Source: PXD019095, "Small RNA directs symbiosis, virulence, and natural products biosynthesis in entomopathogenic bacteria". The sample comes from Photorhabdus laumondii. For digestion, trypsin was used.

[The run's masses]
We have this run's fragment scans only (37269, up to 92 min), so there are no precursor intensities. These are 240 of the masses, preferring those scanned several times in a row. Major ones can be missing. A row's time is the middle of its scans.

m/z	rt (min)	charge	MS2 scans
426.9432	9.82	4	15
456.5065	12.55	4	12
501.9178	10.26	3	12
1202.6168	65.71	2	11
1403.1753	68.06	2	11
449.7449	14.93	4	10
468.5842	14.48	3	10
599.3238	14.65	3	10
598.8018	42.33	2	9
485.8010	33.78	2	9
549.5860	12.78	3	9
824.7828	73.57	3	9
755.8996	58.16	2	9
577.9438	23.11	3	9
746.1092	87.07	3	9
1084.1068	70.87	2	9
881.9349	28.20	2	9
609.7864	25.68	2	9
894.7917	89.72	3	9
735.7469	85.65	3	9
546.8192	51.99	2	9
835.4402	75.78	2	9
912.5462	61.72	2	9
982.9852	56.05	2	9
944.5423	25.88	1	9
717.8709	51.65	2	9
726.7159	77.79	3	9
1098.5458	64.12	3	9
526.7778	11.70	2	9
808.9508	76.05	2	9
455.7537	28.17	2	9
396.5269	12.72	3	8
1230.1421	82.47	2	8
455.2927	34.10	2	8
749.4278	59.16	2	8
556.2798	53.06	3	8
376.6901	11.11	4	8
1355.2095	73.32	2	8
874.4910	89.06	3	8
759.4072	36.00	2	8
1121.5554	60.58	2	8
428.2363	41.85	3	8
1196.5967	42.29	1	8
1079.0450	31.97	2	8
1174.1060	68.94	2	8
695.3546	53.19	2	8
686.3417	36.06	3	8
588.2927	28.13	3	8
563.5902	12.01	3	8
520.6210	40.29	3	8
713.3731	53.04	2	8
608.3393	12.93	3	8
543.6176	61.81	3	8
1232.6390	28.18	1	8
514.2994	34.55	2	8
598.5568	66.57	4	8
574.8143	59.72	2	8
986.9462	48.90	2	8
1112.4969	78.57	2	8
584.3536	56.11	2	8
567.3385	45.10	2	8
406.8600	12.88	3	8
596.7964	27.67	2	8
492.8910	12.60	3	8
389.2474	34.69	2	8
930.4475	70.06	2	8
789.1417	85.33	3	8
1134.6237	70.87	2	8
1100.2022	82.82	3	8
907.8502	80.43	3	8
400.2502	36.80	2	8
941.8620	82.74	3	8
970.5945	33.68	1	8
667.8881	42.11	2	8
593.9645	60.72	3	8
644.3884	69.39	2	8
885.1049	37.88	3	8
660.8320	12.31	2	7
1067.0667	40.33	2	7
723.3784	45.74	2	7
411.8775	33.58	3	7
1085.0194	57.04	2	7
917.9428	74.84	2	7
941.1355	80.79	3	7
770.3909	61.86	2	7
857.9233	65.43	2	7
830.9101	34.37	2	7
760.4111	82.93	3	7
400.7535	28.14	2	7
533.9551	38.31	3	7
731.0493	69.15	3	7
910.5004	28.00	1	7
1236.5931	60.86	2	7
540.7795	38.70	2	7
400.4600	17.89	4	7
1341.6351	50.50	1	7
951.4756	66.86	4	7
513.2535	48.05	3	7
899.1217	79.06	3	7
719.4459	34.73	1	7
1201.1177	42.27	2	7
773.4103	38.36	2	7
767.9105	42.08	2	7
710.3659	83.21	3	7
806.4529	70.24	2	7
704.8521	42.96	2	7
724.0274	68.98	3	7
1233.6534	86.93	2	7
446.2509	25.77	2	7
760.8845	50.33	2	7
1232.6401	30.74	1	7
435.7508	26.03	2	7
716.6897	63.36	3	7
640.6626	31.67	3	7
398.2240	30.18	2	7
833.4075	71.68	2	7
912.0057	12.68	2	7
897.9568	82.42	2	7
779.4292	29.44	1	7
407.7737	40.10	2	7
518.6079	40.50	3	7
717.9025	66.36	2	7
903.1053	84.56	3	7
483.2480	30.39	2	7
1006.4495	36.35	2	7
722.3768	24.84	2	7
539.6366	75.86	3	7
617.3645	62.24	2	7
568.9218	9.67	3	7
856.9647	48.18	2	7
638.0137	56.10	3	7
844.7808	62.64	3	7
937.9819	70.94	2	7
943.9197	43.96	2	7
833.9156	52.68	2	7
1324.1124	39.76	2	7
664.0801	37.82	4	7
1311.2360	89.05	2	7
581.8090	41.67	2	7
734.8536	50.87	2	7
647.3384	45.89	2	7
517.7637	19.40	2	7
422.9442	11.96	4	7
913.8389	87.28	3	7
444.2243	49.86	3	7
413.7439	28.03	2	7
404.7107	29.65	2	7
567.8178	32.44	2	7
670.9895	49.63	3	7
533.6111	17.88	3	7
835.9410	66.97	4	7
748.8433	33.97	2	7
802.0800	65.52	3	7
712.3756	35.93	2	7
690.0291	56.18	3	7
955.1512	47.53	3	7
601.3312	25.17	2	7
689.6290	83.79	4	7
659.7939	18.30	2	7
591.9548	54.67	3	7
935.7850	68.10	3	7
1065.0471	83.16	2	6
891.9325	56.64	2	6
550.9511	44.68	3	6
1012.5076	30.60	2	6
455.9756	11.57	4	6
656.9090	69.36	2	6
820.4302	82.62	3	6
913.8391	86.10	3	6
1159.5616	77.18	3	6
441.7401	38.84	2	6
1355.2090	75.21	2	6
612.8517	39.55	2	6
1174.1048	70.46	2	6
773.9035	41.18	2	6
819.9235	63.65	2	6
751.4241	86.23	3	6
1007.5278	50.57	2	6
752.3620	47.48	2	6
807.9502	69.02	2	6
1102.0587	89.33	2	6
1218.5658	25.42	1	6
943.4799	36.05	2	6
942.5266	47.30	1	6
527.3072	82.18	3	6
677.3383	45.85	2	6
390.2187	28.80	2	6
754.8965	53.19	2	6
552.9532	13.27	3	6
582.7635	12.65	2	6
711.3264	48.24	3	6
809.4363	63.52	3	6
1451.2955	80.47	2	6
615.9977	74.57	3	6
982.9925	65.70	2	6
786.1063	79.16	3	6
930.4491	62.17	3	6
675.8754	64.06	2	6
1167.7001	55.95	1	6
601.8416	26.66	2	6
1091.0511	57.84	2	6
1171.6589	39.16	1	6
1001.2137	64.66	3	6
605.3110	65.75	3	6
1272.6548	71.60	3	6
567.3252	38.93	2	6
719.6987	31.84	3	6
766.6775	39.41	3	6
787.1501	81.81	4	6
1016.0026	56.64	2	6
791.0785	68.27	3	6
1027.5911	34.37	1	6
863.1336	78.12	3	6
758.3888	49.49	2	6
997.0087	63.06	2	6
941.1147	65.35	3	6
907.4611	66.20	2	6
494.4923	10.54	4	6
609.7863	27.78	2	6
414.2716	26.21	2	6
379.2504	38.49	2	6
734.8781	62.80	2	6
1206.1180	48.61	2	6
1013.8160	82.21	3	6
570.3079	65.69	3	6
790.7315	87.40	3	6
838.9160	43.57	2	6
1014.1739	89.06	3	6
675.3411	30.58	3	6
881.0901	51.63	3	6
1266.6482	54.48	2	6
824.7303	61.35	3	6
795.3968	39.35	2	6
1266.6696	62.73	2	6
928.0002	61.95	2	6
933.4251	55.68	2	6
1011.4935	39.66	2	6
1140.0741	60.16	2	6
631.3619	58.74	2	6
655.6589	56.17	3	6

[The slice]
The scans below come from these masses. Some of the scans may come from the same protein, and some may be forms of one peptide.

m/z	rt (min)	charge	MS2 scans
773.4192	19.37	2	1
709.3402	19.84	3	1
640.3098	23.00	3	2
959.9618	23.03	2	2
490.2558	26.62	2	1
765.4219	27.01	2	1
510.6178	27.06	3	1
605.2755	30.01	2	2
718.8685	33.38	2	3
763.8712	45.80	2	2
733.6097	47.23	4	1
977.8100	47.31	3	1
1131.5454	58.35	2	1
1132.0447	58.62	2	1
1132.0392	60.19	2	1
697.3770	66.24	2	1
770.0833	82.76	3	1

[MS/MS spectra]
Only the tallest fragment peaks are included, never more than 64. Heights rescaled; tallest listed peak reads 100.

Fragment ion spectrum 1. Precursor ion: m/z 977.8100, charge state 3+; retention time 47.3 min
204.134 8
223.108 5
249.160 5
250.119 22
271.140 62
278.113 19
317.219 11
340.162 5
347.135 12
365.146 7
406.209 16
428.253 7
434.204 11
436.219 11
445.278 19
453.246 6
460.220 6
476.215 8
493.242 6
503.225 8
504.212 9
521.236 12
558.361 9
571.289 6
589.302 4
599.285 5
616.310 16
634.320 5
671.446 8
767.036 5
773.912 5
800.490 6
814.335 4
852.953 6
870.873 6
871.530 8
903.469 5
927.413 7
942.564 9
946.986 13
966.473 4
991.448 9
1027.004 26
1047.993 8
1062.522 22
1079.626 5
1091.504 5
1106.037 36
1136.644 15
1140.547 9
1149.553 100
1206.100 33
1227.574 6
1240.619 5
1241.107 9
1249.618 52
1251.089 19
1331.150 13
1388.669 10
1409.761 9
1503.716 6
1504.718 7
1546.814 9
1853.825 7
What each peak is: 1149.553 = y22++ | 271.140 = b3 | 1249.618 = y24++ | 1106.037 = y21++ | 1206.100 = y23++ | 1027.004 = y19++ | 1062.522 = y20++ | 250.119 = int. NY-CO | 445.278 = y4 | 278.113 = int. NY | 406.209 = a4 | 616.310 = b6-H2O | 1136.644 = y11 | 1331.150 = y25++ | 946.986 = y18++ | 521.236 = b5 | 347.135 = int. NYS-H2O | 434.204 = b4 | 317.219 = y3 | 1140.547 = y22-H2O++ | 1409.761 = y13 | 1241.107 = y24-NH3++ | 558.361 = y5 | 942.564 = y9 | 1546.814 = y14 | 504.212 = b5-NH3 | 671.446 = y6 | 871.530 = y8 | 503.225 = b5-H2O | 204.134 = y2 | 365.146 = int. NYS | 428.253 = y4-NH3 | 852.953 = y16++ | 800.490 = y7 | 493.242 = a5 | 903.469 = y17++ | 773.912 = y14++ | 634.320 = b6 | 1079.626 = y10
Proposed sequence: GVNYSISSAC[Carbamidomethyl]STSAHC[Carbamidomethyl]IGHAAELIQLGK [0.99]
Protein: 3-oxoacyl-[acyl-carrier-protein] synthase 1 (fabB, A0A6L9JP37)

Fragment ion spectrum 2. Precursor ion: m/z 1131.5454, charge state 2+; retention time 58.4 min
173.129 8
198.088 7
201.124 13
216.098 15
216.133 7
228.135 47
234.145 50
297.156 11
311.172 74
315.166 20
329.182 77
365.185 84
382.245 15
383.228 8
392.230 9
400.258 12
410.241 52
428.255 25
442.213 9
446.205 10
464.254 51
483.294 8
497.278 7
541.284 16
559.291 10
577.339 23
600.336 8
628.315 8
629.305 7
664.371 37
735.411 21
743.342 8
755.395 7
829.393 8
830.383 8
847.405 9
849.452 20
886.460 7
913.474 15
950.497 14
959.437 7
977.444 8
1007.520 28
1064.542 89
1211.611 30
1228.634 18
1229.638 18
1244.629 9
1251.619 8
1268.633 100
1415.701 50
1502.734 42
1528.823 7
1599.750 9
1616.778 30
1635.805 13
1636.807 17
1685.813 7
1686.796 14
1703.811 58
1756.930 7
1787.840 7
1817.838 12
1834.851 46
What each peak is: 1268.633 = y13 | 1064.542 = y11 | 365.185 = y3 | 329.182 = b3 | 311.172 = b3-H2O | 1703.811 = y17 | 410.241 = b4-H2O | 464.254 = y4 | 234.145 = y2 | 1415.701 = y14 | 228.135 = b2 | 1834.851 = y18 | 1502.734 = y15 | 664.371 = y6 | 1211.611 = y12 | 1616.778 = y16 | 1007.520 = y10 | 428.255 = b4 | 577.339 = y5 | 735.411 = y7 | 315.166 = int. NTV | 849.452 = y8 | 541.284 = b5-H2O | 216.098 = int. NT | 950.497 = y9 | 1686.796 = y17-NH3 | 201.124 = int. TV | 400.258 = a4 | 1817.838 = y18-NH3 | 297.156 = int. NTV-H2O | 559.291 = b5 | 446.205 = int. NTVM | 847.405 = b8 | 1599.750 = y16-NH3 | 830.383 = b8-H2O 13C | 829.393 = b8-H2O | 743.342 = b7-NH3 | 628.315 = b6-H2O | 977.444 = b9-NH3 | 173.129 = int. TV-CO | 216.133 = y2-H2O | 198.088 = int. NT-H2O
Proposed sequence: LNTVMSNSFGFGGTNASLVMSK [0.99]
Protein: 3-oxoacyl-[acyl-carrier-protein] synthase 1 (fabB, A0A6L9JP37)

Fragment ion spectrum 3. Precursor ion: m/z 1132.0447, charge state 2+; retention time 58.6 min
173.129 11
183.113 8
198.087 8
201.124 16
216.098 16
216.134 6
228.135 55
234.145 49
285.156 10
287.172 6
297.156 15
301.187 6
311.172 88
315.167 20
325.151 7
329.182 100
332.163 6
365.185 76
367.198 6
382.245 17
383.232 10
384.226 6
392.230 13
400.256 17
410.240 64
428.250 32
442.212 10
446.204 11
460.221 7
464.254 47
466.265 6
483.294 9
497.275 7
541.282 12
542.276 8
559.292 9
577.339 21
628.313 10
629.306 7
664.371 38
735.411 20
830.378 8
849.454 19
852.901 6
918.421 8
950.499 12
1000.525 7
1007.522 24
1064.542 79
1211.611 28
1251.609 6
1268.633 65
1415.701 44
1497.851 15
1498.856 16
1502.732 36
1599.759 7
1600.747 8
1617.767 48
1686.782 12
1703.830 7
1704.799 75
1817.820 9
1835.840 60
Relative to scan 2, this peptide measures about 1.00 Da heavier. Recurring here: that scan's y8, y9, y10, y11, y12, y13, y14 and y15. Moved by the same mass: scan 2's y16 to 1617.767, y17 to 1704.799, y18 to 1835.840.
What each peak is: 329.182 = b3 | 311.172 = b3-H2O | 1064.542 = y11 | 365.185 = y3 | 1704.799 = y17 | 1268.633 = y13 | 410.240 = b4-H2O | 1835.840 = y18 | 228.135 = b2 | 234.145 = y2 | 1617.767 = y16 | 464.254 = y4 | 1415.701 = y14 | 664.371 = y6 | 1502.732 = y15 | 428.250 = b4 | 1211.611 = y12 | 1007.522 = y10 | 577.339 = y5 | 315.167 = int. NTV | 735.411 = y7 | 849.454 = y8 | 400.256 = a4 | 201.124 = int. TV | 216.098 = int. NT | 297.156 = int. NTV-H2O | 541.282 = b5-H2O | 950.499 = y9 | 446.204 = int. NTVM | 173.129 = int. TV-CO | 628.313 = b6-H2O | 1817.820 = y18-H2O | 559.292 = b5 | 1600.747 = y16-NH3 | 542.276 = b5-H2O 13C | 918.421 = y18++ | 198.087 = int. NT-H2O | 183.113 = int. TV-H2O | 830.378 = b8-H2O | 629.306 = b6-H2O 13C | 216.134 = y2-H2O | 332.163 = int. TVM | 1251.609 = y13-NH3 | 852.901 = y17++ | 301.187 = a3
Proposed sequence: LNTVMSN[Deamidated]SFGFGGTNASLVMSK [0.99]
Protein: 3-oxoacyl-[acyl-carrier-protein] synthase 1 (fabB, A0A6L9JP37)

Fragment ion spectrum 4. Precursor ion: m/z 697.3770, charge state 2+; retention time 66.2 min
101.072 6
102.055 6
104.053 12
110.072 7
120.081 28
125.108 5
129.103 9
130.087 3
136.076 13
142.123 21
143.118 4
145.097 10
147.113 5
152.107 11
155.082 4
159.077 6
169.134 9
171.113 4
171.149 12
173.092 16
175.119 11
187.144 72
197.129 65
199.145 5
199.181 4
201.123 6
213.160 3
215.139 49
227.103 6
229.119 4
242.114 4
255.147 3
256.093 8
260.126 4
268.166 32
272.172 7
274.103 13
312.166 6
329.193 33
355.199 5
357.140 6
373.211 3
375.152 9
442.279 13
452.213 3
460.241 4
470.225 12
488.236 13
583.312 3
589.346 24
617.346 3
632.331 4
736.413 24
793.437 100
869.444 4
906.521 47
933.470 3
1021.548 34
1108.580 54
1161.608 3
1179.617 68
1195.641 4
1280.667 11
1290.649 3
What each peak is: 793.437 = y7 | 187.144 = a2 | 1179.617 = y11 | 197.129 = b2-H2O | 1108.580 = y10 | 215.139 = b2 | 906.521 = y8 | 1021.548 = y9 | 329.193 = y3 | 268.166 = b3-H2O | 120.081 = imm(F) | 589.346 = y5 | 736.413 = y6 | 173.092 = int. TA | 274.103 = int. ASD | 442.279 = y4 | 488.236 = b5 | 470.225 = b5-H2O | 175.119 = y1 | 1280.667 = y12 | 145.097 = int. TA-CO | 375.152 = int. TASD | 256.093 = int. ASD-H2O | 272.172 = y2 | 159.077 = int. AS | 312.166 = y3-NH3 | 201.123 = int. DL-CO | 355.199 = b4-H2O | 171.113 = int. LG | 155.082 = int. GP | 260.126 = int. TAS | 143.118 = int. LG-CO | 242.114 = int. TAS-H2O | 229.119 = int. DL | 460.241 = a5 | 1161.608 = y11-H2O | 583.312 = b6-H2O | 373.211 = b4 | 255.147 = y2-NH3
Proposed sequence: LTASDLGFFLGPR [0.99]
Protein: Single-stranded-DNA-specific exonuclease RecJ (recJ, A0A6L9JNF8)

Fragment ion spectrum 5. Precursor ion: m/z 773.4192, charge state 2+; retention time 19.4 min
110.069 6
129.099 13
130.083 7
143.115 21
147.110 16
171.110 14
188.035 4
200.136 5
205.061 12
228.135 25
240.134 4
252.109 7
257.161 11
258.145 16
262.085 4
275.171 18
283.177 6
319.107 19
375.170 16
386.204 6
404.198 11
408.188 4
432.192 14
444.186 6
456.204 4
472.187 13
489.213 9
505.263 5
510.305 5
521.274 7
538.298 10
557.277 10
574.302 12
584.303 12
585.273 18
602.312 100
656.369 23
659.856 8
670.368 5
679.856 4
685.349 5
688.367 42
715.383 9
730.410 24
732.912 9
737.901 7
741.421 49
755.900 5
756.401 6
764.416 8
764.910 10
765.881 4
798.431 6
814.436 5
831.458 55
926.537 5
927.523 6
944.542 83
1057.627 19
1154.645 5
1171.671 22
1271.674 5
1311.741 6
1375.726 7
What each peak is: 831.458 = y7 | 741.421 = precursor-CH4SO++ | 688.367 = y12++ | 228.135 = b3 | 730.410 = y6 | 656.369 = y12-CH4SO++ | 1171.671 = y10 | 319.107 = int. GM[Oxidation]N | 1057.627 = y9 | 585.273 = b6-NH3 | 275.171 = y2 | 258.145 = y2-NH3 | 375.170 = b4 | 432.192 = int. GM[Oxidation]NI | 129.099 = y1-H2O | 472.187 = b5-NH3 | 205.061 = int. GM[Oxidation] | 257.161 = y2-H2O | 538.298 = b6-CH4SO | 764.910 = precursor-NH3++ | 489.213 = b5 | 715.383 = b7 | 764.416 = precursor-H2O++ | 659.856 = y11++ | 1375.726 = y12 | 737.901 = y13++ | 1311.741 = y12-CH4SO | 386.204 = y3-H2O | 1271.674 = b12 | 1154.645 = y10-NH3 | 505.263 = y4 | 814.436 = y7-NH3 | 456.204 = int. PTEQ | 679.856 = y12-NH3++ | 262.085 = int. M[Oxidation]N
Proposed sequence: AVGM[Oxidation]NIITKPTEQK [0.99]
Protein: 3-oxoacyl-[acyl-carrier-protein] synthase 1 (fabB, A0A6L9JP37)

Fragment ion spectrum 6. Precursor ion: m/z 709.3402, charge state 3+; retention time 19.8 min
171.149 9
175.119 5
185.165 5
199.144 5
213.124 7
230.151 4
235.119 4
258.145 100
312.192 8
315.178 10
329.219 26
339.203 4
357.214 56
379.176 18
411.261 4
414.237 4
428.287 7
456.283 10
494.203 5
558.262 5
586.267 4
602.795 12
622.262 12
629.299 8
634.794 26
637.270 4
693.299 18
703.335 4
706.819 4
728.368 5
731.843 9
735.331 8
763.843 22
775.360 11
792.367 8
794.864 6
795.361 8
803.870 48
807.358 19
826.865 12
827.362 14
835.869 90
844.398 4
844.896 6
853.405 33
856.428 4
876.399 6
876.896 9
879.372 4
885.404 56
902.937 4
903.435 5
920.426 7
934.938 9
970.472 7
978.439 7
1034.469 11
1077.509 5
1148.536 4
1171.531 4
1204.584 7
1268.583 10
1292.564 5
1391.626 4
What each peak is: 258.145 = b3 | 835.869 = y18++ | 885.404 = y19++ | 357.214 = b4 | 803.870 = y18-CH4SO++ | 853.405 = y19-CH4SO++ | 329.219 = a4 | 634.794 = y12++ | 763.843 = y16++ | 807.358 = y17++ | 693.299 = y7 | 379.176 = y3 | 827.362 = y18-NH3++ | 622.262 = y6 | 826.865 = y18-H2O++ | 602.795 = y12-CH4SO++ | 775.360 = y17-CH4SO++ | 1034.469 = y10 | 456.283 = b5 | 1268.583 = y12 | 315.178 = y3-CH4SO | 731.843 = y16-CH4SO++ | 171.149 = int. VV-CO | 934.938 = y20++ | 876.896 = y19-NH3++ | 792.367 = y8 | 629.299 = y7-CH4SO | 735.331 = y15++ | 428.287 = a5 | 920.426 = y9 | 1204.584 = y12-CH4SO | 970.472 = y10-CH4SO | 876.399 = y19-H2O++ | 199.144 = int. VV | 903.435 = b21++ 13C | 558.262 = y6-CH4SO | 494.203 = y4 | 728.368 = y8-CH4SO | 175.119 = y1 | 230.151 = a3 | 586.267 = y11++ | 856.428 = y9-CH4SO | 902.937 = b21++ | 1171.531 = y11 | 703.335 = precursor-H2O+++ | 235.119 = int. PH | 706.819 = y14++ | 339.203 = b4-H2O
Proposed sequence: SGLVVGSGGGSPHNQVAGADGM[Oxidation]R [0.99]
Protein: 3-oxoacyl-[acyl-carrier-protein] synthase 1 (fabB, A0A6L9JP37)

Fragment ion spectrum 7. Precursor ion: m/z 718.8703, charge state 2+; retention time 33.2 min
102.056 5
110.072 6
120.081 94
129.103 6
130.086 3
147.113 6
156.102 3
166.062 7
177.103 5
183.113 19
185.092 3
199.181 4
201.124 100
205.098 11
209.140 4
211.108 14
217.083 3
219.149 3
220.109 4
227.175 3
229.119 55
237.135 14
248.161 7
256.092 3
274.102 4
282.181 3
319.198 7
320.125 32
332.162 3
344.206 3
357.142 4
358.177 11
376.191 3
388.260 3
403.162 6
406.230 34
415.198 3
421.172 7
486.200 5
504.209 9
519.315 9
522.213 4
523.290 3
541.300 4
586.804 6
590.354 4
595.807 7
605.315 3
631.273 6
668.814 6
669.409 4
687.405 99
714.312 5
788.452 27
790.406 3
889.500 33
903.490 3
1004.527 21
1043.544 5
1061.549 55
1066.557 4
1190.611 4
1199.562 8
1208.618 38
What each peak is: 201.124 = a2 | 687.405 = y7 | 120.081 = imm(F) | 1061.549 = y11 | 229.119 = b2 | 1208.618 = y12 | 406.230 = y4 | 889.500 = y9 | 320.125 = int. FGD | 788.452 = y8 | 1004.527 = y10 | 211.108 = b2-H2O | 205.098 = int. FG | 358.177 = b3-H2O | 519.315 = y5 | 248.161 = y2 | 421.172 = int. FGDT | 595.807 = y12-H2O++ | 319.198 = y3 | 147.113 = y1 | 129.103 = y1-H2O | 631.273 = b6-H2O | 1043.544 = y11-H2O | 102.056 = a1 | 177.103 = int. FG-CO | 1190.611 = y12-H2O | 541.300 = int. PAISAT | 590.354 = y6 | 274.102 = int. GDT | 415.198 = b4-H2O | 256.092 = int. GDT-H2O | 376.191 = b3 | 344.206 = y7++ | 282.181 = int. PAI | 217.083 = int. DT | 130.086 = y1-NH3
Proposed sequence: EVFGDTTPAISATK [0.99]
Protein: 3-oxoacyl-[acyl-carrier-protein] synthase 1 (fabB, A0A6L9JP37)

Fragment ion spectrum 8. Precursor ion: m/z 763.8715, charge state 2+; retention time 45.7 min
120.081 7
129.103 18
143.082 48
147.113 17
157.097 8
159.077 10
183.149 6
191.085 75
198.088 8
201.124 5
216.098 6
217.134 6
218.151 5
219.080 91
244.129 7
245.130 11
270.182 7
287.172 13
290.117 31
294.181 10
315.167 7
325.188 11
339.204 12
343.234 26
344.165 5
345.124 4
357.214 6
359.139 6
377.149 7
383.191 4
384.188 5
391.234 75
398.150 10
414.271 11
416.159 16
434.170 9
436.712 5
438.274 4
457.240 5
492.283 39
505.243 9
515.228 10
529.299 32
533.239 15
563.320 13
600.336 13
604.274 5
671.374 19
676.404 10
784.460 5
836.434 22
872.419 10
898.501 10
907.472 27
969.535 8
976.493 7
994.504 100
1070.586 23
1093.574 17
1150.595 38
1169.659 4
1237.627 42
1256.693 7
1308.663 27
What each peak is: 994.504 = y9 | 219.080 = b2 | 191.085 = a2 | 391.234 = y3 | 1237.627 = y12 | 492.283 = y4 | 1150.595 = y11 | 290.117 = b3 | 1308.663 = y13 | 907.472 = y8 | 836.434 = y7 | 129.103 = y1-H2O | 1093.574 = y10 | 147.113 = y1 | 416.159 = b5-H2O | 533.239 = b6 | 563.320 = y5 | 245.130 = int. PF | 294.181 = y2 | 676.404 = y6 | 515.228 = b6-H2O | 159.077 = int. AS | 505.243 = a6 | 434.170 = b5 | 198.088 = int. ASG-H2O | 976.493 = y9-H2O | 315.167 = int. ASGV | 244.129 = int. SGV | 120.081 = imm(F) | 377.149 = b4 | 217.134 = int. PF-CO | 359.139 = b4-H2O | 216.098 = int. ASG
Proposed sequence: SMASGVSAC[Carbamidomethyl]LATPFK [0.99]
Protein: 3-oxoacyl-[acyl-carrier-protein] synthase 1 (fabB, A0A6L9JP37)
Another precursor seems to contribute: GVISVTANIAAPDVAK, charge 2, m/z 763.43; its peaks: 157.097 = b2 | 218.151 = y2 | 270.182 = b3 | 357.214 = b4 | 529.299 = y5 | 600.336 = y6 | 671.374 = y7 | 784.460 = y8 | 898.501 = y9 | 969.535 = y10 | 1070.586 = y11 | 1169.659 = y12 | 1256.693 = y13

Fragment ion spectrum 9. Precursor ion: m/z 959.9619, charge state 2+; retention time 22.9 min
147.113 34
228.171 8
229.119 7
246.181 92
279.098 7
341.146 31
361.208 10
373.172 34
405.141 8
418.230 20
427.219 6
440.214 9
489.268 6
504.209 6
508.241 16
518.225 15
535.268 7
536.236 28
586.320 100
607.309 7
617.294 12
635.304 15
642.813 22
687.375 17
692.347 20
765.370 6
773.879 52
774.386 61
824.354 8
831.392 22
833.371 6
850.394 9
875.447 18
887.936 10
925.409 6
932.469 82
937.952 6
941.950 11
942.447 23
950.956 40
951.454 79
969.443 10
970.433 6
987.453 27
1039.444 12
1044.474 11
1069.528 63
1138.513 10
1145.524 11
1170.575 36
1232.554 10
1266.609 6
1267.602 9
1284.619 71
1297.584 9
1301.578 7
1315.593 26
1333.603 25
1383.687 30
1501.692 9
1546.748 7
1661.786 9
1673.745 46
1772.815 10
What each peak is: 586.320 = y6 | 246.181 = y2 | 932.469 = y10 | 951.454 = precursor-NH3++ | 1284.619 = y13 | 1069.528 = y11 | 774.386 = y15++ 13C | 773.879 = y15++ | 1673.745 = b17 | 950.956 = precursor-H2O++ | 1170.575 = y12 | 147.113 = y1 | 373.172 = b4 | 341.146 = int. PAGD | 1383.687 = y14 | 536.236 = b5 | 987.453 = b9 | 1315.593 = b13-H2O | 1333.603 = b13 | 642.813 = y13++ | 831.392 = y16++ | 418.230 = y4 | 692.347 = y14++ | 875.447 = y9 | 508.241 = a5 | 635.304 = b6 | 518.225 = b5-H2O | 617.294 = b6-H2O | 1044.474 = b10 | 1145.524 = b11 | 361.208 = y3 | 969.443 = b9-H2O | 1772.815 = b18 | 1232.554 = b12 | 887.936 = y17++ | 440.214 = int. PAGDV | 1267.602 = y13-NH3 | 1501.692 = b15 | 1661.786 = y16 | 850.394 = b8 | 228.171 = y2-H2O | 1546.748 = y15 | 279.098 = int. DY | 607.309 = a6 | 229.119 = int. ID | 535.268 = y11++ | 765.370 = y15-NH3++ | 1266.609 = y13-H2O | 833.371 = b8-NH3 | 489.268 = y5 | 970.433 = b9-NH3
Proposed sequence: GSIDYVNTHGTSTPAGDVK [0.99]
Protein: 3-oxoacyl-[acyl-carrier-protein] synthase 1 (fabB, A0A6L9JP37)

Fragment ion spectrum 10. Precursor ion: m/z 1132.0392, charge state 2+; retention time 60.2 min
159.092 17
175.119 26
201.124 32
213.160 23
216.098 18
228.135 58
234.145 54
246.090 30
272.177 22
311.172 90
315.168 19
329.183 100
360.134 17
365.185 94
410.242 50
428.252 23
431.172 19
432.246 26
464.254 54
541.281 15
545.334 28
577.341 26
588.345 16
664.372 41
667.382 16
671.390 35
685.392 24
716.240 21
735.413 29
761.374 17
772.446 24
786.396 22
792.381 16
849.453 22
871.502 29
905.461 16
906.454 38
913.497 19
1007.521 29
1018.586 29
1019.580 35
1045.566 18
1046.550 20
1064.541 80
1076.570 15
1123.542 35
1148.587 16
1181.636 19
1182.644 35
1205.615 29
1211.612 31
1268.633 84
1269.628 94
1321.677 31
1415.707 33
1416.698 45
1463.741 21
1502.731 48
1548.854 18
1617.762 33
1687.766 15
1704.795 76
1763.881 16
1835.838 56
The same precursor as scan 3, but 2 min later. Recurring here: that scan's y11, y12, y13, y14, y15, y16, y17 and y18.
What each peak is: 329.183 = b3 | 1269.628 = y13 13C | 365.185 = y3 | 311.172 = b3-H2O | 1268.633 = y13 | 1064.541 = y11 | 1704.795 = y17 | 228.135 = b2 | 1835.838 = y18 | 234.145 = y2 | 464.254 = y4 | 410.242 = b4-H2O | 1502.731 = y15 | 1416.698 = y14 13C | 664.372 = y6 | 1617.762 = y16 | 1415.707 = y14 | 201.124 = int. TV | 1211.612 = y12 | 1007.521 = y10 | 735.413 = y7 | 577.341 = y5 | 213.160 = int. LV | 428.252 = b4 | 849.453 = y8 | 315.168 = int. NTV | 216.098 = int. NT | 1687.766 = y17-NH3 | 541.281 = b5-H2O
Proposed sequence: LNTVMSN[Deamidated]SFGFGGTNASLVMSK [0.98]
Protein: 3-oxoacyl-[acyl-carrier-protein] synthase 1 (fabB, A0A6L9JP37)

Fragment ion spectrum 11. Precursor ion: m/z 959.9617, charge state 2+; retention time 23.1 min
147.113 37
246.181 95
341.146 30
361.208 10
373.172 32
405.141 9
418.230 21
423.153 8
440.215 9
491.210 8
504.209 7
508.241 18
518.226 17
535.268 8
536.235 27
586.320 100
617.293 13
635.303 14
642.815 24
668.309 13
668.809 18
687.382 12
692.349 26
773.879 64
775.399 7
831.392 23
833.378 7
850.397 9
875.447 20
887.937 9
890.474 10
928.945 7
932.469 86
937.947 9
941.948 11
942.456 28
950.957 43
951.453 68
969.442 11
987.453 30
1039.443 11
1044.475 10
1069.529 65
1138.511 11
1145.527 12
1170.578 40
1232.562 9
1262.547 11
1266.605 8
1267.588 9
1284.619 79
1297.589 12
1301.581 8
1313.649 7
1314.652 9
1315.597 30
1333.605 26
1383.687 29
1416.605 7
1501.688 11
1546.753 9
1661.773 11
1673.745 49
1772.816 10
The same precursor as scan 9 and at about the same time. Shared peaks include scan 9's y13++, y14, y14++, y15, y15++, y16, y16++ and y17++.
What each peak is: 586.320 = y6 | 246.181 = y2 | 932.469 = y10 | 1284.619 = y13 | 951.453 = precursor-NH3++ | 1069.529 = y11 | 773.879 = y15++ | 1673.745 = b17 | 950.957 = precursor-H2O++ | 1170.578 = y12 | 147.113 = y1 | 373.172 = b4 | 341.146 = int. PAGD | 1315.597 = b13-H2O | 987.453 = b9 | 1383.687 = y14 | 536.235 = b5 | 1333.605 = b13 | 692.349 = y14++ | 642.815 = y13++ | 831.392 = y16++ | 418.230 = y4 | 875.447 = y9 | 508.241 = a5 | 518.226 = b5-H2O | 635.303 = b6 | 617.293 = b6-H2O | 1145.527 = b11 | 1501.688 = b15 | 1661.773 = y16 | 969.442 = b9-H2O | 1772.816 = b18 | 1044.475 = b10 | 361.208 = y3 | 1267.588 = y13-NH3 | 887.937 = y17++ | 1232.562 = b12 | 440.215 = int. PAGDV | 1546.753 = y15 | 850.397 = b8 | 535.268 = y11++ | 1266.605 = y13-H2O
Proposed sequence: GSIDYVNTHGTSTPAGDVK [0.99]
Protein: 3-oxoacyl-[acyl-carrier-protein] synthase 1 (fabB, A0A6L9JP37)

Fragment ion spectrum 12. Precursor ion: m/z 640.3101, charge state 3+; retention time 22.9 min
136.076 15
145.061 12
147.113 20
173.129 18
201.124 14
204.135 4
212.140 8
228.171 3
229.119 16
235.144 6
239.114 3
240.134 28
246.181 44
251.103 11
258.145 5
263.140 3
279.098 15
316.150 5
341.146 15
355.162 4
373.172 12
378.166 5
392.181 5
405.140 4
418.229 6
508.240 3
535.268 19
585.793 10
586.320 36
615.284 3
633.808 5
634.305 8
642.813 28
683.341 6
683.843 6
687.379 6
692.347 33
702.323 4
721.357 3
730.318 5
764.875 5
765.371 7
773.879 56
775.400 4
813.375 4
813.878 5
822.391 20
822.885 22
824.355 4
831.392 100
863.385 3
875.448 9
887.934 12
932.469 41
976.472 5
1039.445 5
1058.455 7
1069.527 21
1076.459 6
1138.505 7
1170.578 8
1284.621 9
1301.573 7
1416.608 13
The same neutral mass as scan 11, at another charge and at about the same time. Shared peaks include scan 11's y11++, y12, y13, y13++, y14++, y15++, y16++ and y17++.
What each peak is: 831.392 = y16++ | 773.879 = y15++ | 246.181 = y2 | 932.469 = y10 | 586.320 = y6 | 692.347 = y14++ | 642.813 = y13++ | 240.134 = b3-H2O | 822.885 = y16-NH3++ | 1069.527 = y11 | 147.113 = y1 | 822.391 = y16-H2O++ | 535.268 = y11++ | 173.129 = int. SI-CO | 229.119 = int. ID | 341.146 = int. PAGD | 279.098 = int. DY | 136.076 = imm(Y) | 201.124 = int. SI | 887.934 = y17++ | 373.172 = b4 | 145.061 = b2 | 251.103 = int. DY-CO | 585.793 = y12++ | 875.448 = y9 | 1284.621 = y13 | 1170.578 = y12 | 634.305 = precursor-H2O+++ | 765.371 = y15-NH3++ | 683.843 = y14-H2O++ 13C | 418.229 = y4 | 683.341 = y14-H2O++ | 235.144 = int. YV-CO | 633.808 = y13-H2O++ | 378.166 = int. DYV | 764.875 = y15-H2O++ | 316.150 = int. SID | 392.181 = int. IDY | 258.145 = b3 | 355.162 = b4-H2O | 228.171 = y2-H2O | 263.140 = int. YV | 239.114 = int. TH
Proposed sequence: GSIDYVNTHGTSTPAGDVK [0.99]
Protein: 3-oxoacyl-[acyl-carrier-protein] synthase 1 (fabB, A0A6L9JP37)

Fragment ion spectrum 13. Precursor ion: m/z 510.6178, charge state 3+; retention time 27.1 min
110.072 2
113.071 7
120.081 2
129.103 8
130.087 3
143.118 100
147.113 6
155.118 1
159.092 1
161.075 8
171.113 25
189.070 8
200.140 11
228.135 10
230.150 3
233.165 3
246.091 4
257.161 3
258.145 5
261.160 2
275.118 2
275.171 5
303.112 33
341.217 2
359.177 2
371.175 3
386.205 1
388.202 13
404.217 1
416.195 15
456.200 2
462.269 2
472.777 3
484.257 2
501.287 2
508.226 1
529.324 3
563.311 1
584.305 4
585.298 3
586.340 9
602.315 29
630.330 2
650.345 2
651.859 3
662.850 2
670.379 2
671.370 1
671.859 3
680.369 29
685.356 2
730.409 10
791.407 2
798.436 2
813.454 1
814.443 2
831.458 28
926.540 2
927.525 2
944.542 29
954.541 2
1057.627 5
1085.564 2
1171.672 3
Compared with scan 5, the neutral mass is about 15.99 Da lighter. Shared peaks include scan 5's b3, y2, y6, y7, y9 and y10. Moved by the same mass, divided by the ion's charge: scan 5's b4 to 359.177, y11++ to 651.859, y12++ to 680.369.
What each peak is: 143.118 = a2 | 303.112 = int. GMN | 944.542 = y8 | 602.315 = y5 | 680.369 = y12++ | 831.458 = y7 | 171.113 = b2 | 416.195 = int. GMNI | 200.140 = a3 | 228.135 = b3 | 730.409 = y6 | 586.340 = y10++ | 189.070 = int. GM | 161.075 = int. GM-CO | 129.103 = y1-H2O | 147.113 = y1 | 275.171 = y2 | 258.145 = y2-NH3 | 1057.627 = y9 | 584.305 = y5-H2O | 246.091 = int. MN | 257.161 = y2-H2O | 651.859 = y11++ | 1171.672 = y10 | 671.859 = y12-NH3++ | 472.777 = y8++ | 130.087 = y1-NH3 | 230.150 = int. TK | 926.540 = y8-H2O | 359.177 = b4 | 341.217 = int. NII | 671.370 = y12-H2O++ | 813.454 = y7-H2O | 386.205 = y3-H2O | 404.217 = y3
Proposed sequence: AVGMNIITKPTEQK [0.99]
Protein: 3-oxoacyl-[acyl-carrier-protein] synthase 1 (fabB, A0A6L9JP37)

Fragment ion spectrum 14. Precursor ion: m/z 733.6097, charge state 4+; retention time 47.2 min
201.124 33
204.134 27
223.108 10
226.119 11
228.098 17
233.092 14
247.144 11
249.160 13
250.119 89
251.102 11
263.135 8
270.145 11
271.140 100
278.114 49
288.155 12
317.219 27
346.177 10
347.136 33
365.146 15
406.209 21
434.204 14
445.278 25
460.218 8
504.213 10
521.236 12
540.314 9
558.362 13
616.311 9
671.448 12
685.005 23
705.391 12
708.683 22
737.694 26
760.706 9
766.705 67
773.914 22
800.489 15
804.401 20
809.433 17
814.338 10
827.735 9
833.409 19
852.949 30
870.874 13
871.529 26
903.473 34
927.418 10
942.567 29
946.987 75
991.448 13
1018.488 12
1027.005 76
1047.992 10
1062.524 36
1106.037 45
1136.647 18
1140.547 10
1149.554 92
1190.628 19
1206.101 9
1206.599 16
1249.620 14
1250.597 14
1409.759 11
Same neutral mass as scan 1, at another charge and at about the same time. Shared peaks include scan 1's y17++, y18++, y19++, y20++, y21++, y22++, y23++ and y24++.
What each peak is: 271.140 = b3 | 1149.554 = y22++ | 250.119 = int. NY-CO | 1027.005 = y19++ | 946.987 = y18++ | 766.705 = y22+++ | 278.114 = int. NY | 1106.037 = y21++ | 1062.524 = y20++ | 903.473 = y17++ | 201.124 = int. SI | 347.136 = int. NYS-H2O | 852.949 = y16++ | 942.567 = y9 | 204.134 = y2 | 317.219 = y3 | 737.694 = y21+++ | 871.529 = y8 | 445.278 = y4 | 685.005 = y19+++ | 773.914 = y14++ | 708.683 = y20+++ | 406.209 = a4 | 804.401 = y23+++ | 833.409 = y24+++ | 1136.647 = y11 | 809.433 = y15++ | 1206.599 = y23++ 13C | 800.489 = y7 | 365.146 = int. NYS | 434.204 = b4 | 233.092 = int. YS-H2O | 1249.620 = y24++ | 558.362 = y5 | 671.448 = y6 | 521.236 = b5 | 1018.488 = y19-NH3++ | 288.155 = int. SIS | 251.102 = int. YS | 1409.759 = y13 | 270.145 = int. SIS-H2O | 1140.547 = y22-H2O++ | 223.108 = int. YS-CO | 504.213 = b5-NH3 | 616.311 = b6-H2O | 540.314 = y10++ | 1206.101 = y23++
Proposed sequence: GVNYSISSAC[Carbamidomethyl]STSAHC[Carbamidomethyl]IGHAAELIQLGK [0.99]
Protein: 3-oxoacyl-[acyl-carrier-protein] synthase 1 (fabB, A0A6L9JP37)

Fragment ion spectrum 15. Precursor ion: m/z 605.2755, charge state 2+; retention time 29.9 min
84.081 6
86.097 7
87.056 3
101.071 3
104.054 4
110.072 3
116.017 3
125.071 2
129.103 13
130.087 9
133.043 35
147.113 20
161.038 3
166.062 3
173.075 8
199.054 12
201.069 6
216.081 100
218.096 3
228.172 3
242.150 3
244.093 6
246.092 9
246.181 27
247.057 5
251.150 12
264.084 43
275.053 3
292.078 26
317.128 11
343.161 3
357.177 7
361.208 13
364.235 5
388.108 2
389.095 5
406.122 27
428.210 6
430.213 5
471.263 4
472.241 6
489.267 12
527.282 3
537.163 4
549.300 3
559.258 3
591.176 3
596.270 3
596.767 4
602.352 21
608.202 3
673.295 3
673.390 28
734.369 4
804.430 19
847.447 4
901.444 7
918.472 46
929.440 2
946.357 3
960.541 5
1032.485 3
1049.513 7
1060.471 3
What each peak is: 918.472 = y8 | 264.084 = a2 | 133.043 = a1 | 673.390 = y6 | 246.181 = y2 | 406.122 = b3 | 292.078 = b2 | 602.352 = y5 | 147.113 = y1 | 804.430 = y7 | 129.103 = y1-H2O | 361.208 = y3 | 489.267 = y4 | 317.128 = int. NMA | 246.092 = int. MN | 130.087 = y1-NH3 | 901.444 = y8-NH3 | 357.177 = int. LQD | 86.097 = imm(L/I) | 1049.513 = y9 | 84.081 = imm(K-NH3) | 472.241 = y4-NH3 | 244.093 = int. QD | 428.210 = int. ALQD | 430.213 = int. NMAL | 389.095 = b3-NH3 | 104.054 = imm(M) | 471.263 = y4-H2O | 596.767 = precursor-NH3++ | 537.163 = b4 | 343.161 = int. QDV | 596.270 = precursor-H2O++ | 591.176 = b5-NH3 | 608.202 = b5 | 946.357 = b8-H2O | 101.071 = imm(Q) | 87.056 = imm(N) | 242.150 = int. LQ | 218.096 = int. MN-CO | 1032.485 = y9-NH3 | 228.172 = y2-H2O | 388.108 = b3-H2O
Proposed sequence: C[Carbamidomethyl]MNMALQDVK [0.99]
Protein: 3-oxoacyl-[acyl-carrier-protein] synthase 1 (fabB, A0A6L9JP37)

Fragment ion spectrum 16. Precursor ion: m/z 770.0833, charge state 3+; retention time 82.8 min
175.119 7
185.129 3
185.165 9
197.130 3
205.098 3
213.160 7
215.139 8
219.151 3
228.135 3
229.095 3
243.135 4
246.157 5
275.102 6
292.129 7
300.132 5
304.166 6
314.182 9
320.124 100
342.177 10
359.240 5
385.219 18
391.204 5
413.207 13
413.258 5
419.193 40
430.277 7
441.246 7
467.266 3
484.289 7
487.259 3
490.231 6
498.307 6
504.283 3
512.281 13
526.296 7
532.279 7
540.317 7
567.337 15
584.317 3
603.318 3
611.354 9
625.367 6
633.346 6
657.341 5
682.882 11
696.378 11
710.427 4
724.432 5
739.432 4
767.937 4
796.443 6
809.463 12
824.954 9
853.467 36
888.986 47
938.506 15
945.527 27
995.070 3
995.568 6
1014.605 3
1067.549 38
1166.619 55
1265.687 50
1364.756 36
What each peak is: 320.124 = b3 | 1166.619 = y10 | 1265.687 = y11 | 888.986 = y18++ | 419.193 = b4 | 1067.549 = y9 | 1364.756 = y12 | 853.467 = y17++ | 945.527 = y19++ | 567.337 = y5 | 938.506 = y8 | 809.463 = y7 | 682.882 = y12++ | 696.378 = y6 | 824.954 = y16++ | 185.165 = int. VI-CO | 215.139 = int. EL-CO | 430.277 = y4 | 213.160 = int. VI | 175.119 = y1 | 292.129 = a3 | 532.279 = b5 | 633.346 = y11++ | 995.568 = y20++ 13C | 796.443 = y15++ | 304.166 = int. GFV | 391.204 = a4 | 359.240 = y3 | 246.157 = y2 | 767.937 = y14++ | 243.135 = int. EL | 995.070 = y20++ | 229.095 = int. GGGG | 504.283 = a5 | 228.135 = int. GGI | 185.129 = int. IA | 603.318 = b6 | 205.098 = int. GF
Proposed sequence: DGFVIAGGGGIVVVEELEHALAR [0.99]
Protein: 3-oxoacyl-[acyl-carrier-protein] synthase 1 (fabB, A0A6L9JP37)

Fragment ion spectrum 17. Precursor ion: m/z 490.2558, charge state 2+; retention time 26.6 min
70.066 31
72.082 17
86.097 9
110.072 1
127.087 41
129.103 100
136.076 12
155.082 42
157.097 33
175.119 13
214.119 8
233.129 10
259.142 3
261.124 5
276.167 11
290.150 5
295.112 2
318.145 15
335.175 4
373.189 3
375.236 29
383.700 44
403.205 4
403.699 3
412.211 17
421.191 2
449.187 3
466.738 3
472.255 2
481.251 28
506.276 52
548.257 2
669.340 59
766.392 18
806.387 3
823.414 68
What each peak is: 129.103 = a2 | 823.414 = y7 | 669.340 = y5 | 506.276 = y4 | 383.700 = y6++ | 155.082 = int. GP | 127.087 = int. GP-CO | 157.097 = b2 | 70.066 = imm(P) | 375.236 = y3 | 481.251 = precursor-H2O++ | 766.392 = y6 | 412.211 = y7++ | 72.082 = imm(V) | 318.145 = int. GPY | 175.119 = y1 | 136.076 = imm(Y) | 276.167 = y2 | 233.129 = int. PY-CO | 214.119 = b3 | 261.124 = int. PY | 403.205 = y7-H2O++ | 335.175 = y5++ | 403.699 = y7-NH3++ | 449.187 = int. GPYM | 259.142 = y2-NH3 | 806.387 = y7-NH3 | 295.112 = int. YM
Proposed sequence: GVGPYMVTR [0.99]
Protein: 3-oxoacyl-[acyl-carrier-protein] synthase 1 (fabB, A0A6L9JP37)

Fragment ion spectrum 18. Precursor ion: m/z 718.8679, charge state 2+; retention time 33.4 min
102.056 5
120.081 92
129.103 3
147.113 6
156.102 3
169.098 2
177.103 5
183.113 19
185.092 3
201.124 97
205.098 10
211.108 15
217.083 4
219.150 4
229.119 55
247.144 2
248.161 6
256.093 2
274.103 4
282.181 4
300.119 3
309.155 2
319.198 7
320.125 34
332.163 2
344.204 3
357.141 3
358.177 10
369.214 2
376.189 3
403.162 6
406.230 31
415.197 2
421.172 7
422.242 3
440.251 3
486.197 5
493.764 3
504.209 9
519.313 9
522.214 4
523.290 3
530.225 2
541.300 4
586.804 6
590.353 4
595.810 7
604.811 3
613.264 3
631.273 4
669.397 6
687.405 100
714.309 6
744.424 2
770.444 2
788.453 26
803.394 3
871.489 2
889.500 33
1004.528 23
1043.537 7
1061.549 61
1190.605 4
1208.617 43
The same precursor as scan 7 and at about the same time. The peaks in common include that scan's y6, y7, y7++, y8, y9, y10, y11 and y12.
What each peak is: 687.405 = y7 | 201.124 = a2 | 120.081 = imm(F) | 1061.549 = y11 | 229.119 = b2 | 1208.617 = y12 | 320.125 = int. FGD | 889.500 = y9 | 406.230 = y4 | 788.453 = y8 | 1004.528 = y10 | 211.108 = b2-H2O | 358.177 = b3-H2O | 205.098 = int. FG | 519.313 = y5 | 421.172 = int. FGDT | 1043.537 = y11-H2O | 319.198 = y3 | 595.810 = y12-H2O++ | 248.161 = y2 | 147.113 = y1 | 669.397 = y7-H2O | 177.103 = int. FG-CO | 102.056 = a1 | 590.353 = y6 | 1190.605 = y12-H2O | 631.273 = b6-H2O | 282.181 = int. PAI | 274.103 = int. GDT | 217.083 = int. DT | 219.150 = int. VF-CO | 541.300 = int. PAISAT | 440.251 = int. PAISA | 604.811 = y12++ | 344.204 = y7++ | 376.189 = b3 | 129.103 = y1-H2O | 493.764 = y10-H2O++ | 369.214 = int. PAIS | 256.093 = int. GDT-H2O | 530.225 = b5-H2O | 871.489 = y9-H2O | 169.098 = int. PA | 247.144 = int. VF | 415.197 = b4-H2O | 770.444 = y8-H2O
Proposed sequence: EVFGDTTPAISATK [0.99]
Protein: 3-oxoacyl-[acyl-carrier-protein] synthase 1 (fabB, A0A6L9JP37)

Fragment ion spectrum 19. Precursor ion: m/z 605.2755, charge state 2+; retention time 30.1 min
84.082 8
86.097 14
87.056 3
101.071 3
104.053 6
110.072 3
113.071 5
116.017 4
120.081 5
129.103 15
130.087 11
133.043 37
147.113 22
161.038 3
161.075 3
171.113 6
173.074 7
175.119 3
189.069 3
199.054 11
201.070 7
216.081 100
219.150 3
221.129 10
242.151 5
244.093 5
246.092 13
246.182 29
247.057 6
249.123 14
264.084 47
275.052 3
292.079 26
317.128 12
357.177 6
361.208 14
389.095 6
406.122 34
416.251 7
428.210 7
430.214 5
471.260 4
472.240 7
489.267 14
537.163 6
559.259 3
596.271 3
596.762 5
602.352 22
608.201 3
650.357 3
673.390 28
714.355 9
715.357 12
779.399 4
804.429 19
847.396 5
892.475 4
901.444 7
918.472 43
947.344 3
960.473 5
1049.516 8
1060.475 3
Same precursor as scan 15 and at about the same time. Shared peaks include scan 15's y2, y3, y4, y5, y6, y7, y8 and y9.
What each peak is: 264.084 = a2 | 918.472 = y8 | 133.043 = a1 | 406.122 = b3 | 246.182 = y2 | 673.390 = y6 | 292.079 = b2 | 602.352 = y5 | 147.113 = y1 | 804.429 = y7 | 129.103 = y1-H2O | 361.208 = y3 | 86.097 = imm(L/I) | 489.267 = y4 | 246.092 = int. MN | 317.128 = int. NMA | 130.087 = y1-NH3 | 84.082 = imm(K-NH3) | 1049.516 = y9 | 901.444 = y8-NH3 | 428.210 = int. ALQD | 472.240 = y4-NH3 | 357.177 = int. LQD | 104.053 = imm(M) | 389.095 = b3-NH3 | 537.163 = b4 | 242.151 = int. LQ | 596.762 = precursor-NH3++ | 430.214 = int. NMAL | 244.093 = int. QD | 471.260 = y4-H2O | 596.271 = precursor-H2O++ | 101.071 = imm(Q) | 608.201 = b5 | 947.344 = b8-NH3 | 87.056 = imm(N)
Proposed sequence: C[Carbamidomethyl]MNMALQDVK [0.99]
Protein: 3-oxoacyl-[acyl-carrier-protein] synthase 1 (fabB, A0A6L9JP37)

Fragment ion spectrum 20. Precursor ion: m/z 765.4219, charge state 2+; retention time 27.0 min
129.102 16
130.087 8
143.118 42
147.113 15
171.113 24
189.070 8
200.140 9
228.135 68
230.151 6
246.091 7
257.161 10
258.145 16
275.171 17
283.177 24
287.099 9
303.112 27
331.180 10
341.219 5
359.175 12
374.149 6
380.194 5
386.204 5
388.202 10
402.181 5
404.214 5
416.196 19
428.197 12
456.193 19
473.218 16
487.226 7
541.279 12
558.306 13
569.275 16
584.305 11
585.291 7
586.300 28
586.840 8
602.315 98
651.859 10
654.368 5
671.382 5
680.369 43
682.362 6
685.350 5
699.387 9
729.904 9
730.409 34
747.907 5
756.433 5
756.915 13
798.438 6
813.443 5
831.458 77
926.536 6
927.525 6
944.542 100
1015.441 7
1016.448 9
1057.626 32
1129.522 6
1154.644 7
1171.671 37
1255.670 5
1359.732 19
Same neutral mass as scan 13, at another charge and at about the same time. Shared peaks include that scan's y5, y6, y7, y8, y9, y10, y11++ and y12++.
What each peak is: 944.542 = y8 | 602.315 = y5 | 831.458 = y7 | 228.135 = b3 | 680.369 = y12++ | 143.118 = a2 | 1171.671 = y10 | 730.409 = y6 | 1057.626 = y9 | 586.300 = b6 | 303.112 = int. GMN | 171.113 = b2 | 1359.732 = y12 | 416.196 = int. GMNI | 456.193 = b5-NH3 | 275.171 = y2 | 129.102 = y1-H2O | 258.145 = y2-NH3 | 569.275 = b6-NH3 | 473.218 = b5 | 147.113 = y1 | 558.306 = a6 | 756.915 = precursor-NH3++ | 359.175 = b4 | 584.305 = y5-H2O | 651.859 = y11++ | 257.161 = y2-H2O | 331.180 = a4 | 729.904 = y13++ | 699.387 = b7 | 200.140 = a3 | 130.087 = y1-NH3 | 189.070 = int. GM | 585.291 = y5-NH3 | 246.091 = int. MN | 1154.644 = y10-NH3 | 927.525 = y8-H2O 13C | 926.536 = y8-H2O | 682.362 = b7-NH3 | 230.151 = int. TK | 1255.670 = b12 | 386.204 = y3-H2O | 404.214 = y3 | 671.382 = a7 | 341.219 = int. NII | 402.181 = int. VGMN | 813.443 = y7-H2O
Proposed sequence: AVGMNIITKPTEQK [0.99]
Protein: 3-oxoacyl-[acyl-carrier-protein] synthase 1 (fabB, A0A6L9JP37)

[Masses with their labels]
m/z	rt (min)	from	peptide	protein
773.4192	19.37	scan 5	AVGM[Oxidation]NIITKPTEQK	fabB
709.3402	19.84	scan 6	SGLVVGSGGGSPHNQVAGADGM[Oxidation]R	fabB
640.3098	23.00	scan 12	GSIDYVNTHGTSTPAGDVK	fabB
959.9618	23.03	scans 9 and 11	GSIDYVNTHGTSTPAGDVK	fabB
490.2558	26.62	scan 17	GVGPYMVTR	fabB
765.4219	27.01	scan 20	AVGMNIITKPTEQK	fabB
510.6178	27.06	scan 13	AVGMNIITKPTEQK	fabB
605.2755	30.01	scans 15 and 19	C[Carbamidomethyl]MNMALQDVK	fabB
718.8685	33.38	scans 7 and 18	EVFGDTTPAISATK	fabB
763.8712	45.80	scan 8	SMASGVSAC[Carbamidomethyl]LATPFK	fabB
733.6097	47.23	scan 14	GVNYSISSAC[Carbamidomethyl]STSAHC[Carbamidomethyl]IGHAAELIQLGK	fabB
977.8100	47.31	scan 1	GVNYSISSAC[Carbamidomethyl]STSAHC[Carbamidomethyl]IGHAAELIQLGK	fabB
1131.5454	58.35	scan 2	LNTVMSNSFGFGGTNASLVMSK	fabB
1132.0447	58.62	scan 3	LNTVMSN[Deamidated]SFGFGGTNASLVMSK	fabB
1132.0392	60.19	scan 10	LNTVMSN[Deamidated]SFGFGGTNASLVMSK	fabB
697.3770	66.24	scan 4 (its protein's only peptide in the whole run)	LTASDLGFFLGPR	recJ (rests on one peptide)
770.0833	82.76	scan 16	DGFVIAGGGGIVVVEELEHALAR	fabB

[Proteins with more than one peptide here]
- Scans 1, 2, 3, 5, 6, 7, 8, 9, 10, 11, 12, 13, 14, 15, 16, 17, 18, 19 and 20: 10 peptides of 3-oxoacyl-[acyl-carrier-protein] synthase 1 (fabB, A0A6L9JP37). These scans cover residues 98-120, 126-149, 152-179, 225-247, 278-306, 313-326 and 366-401 of its 404 residues.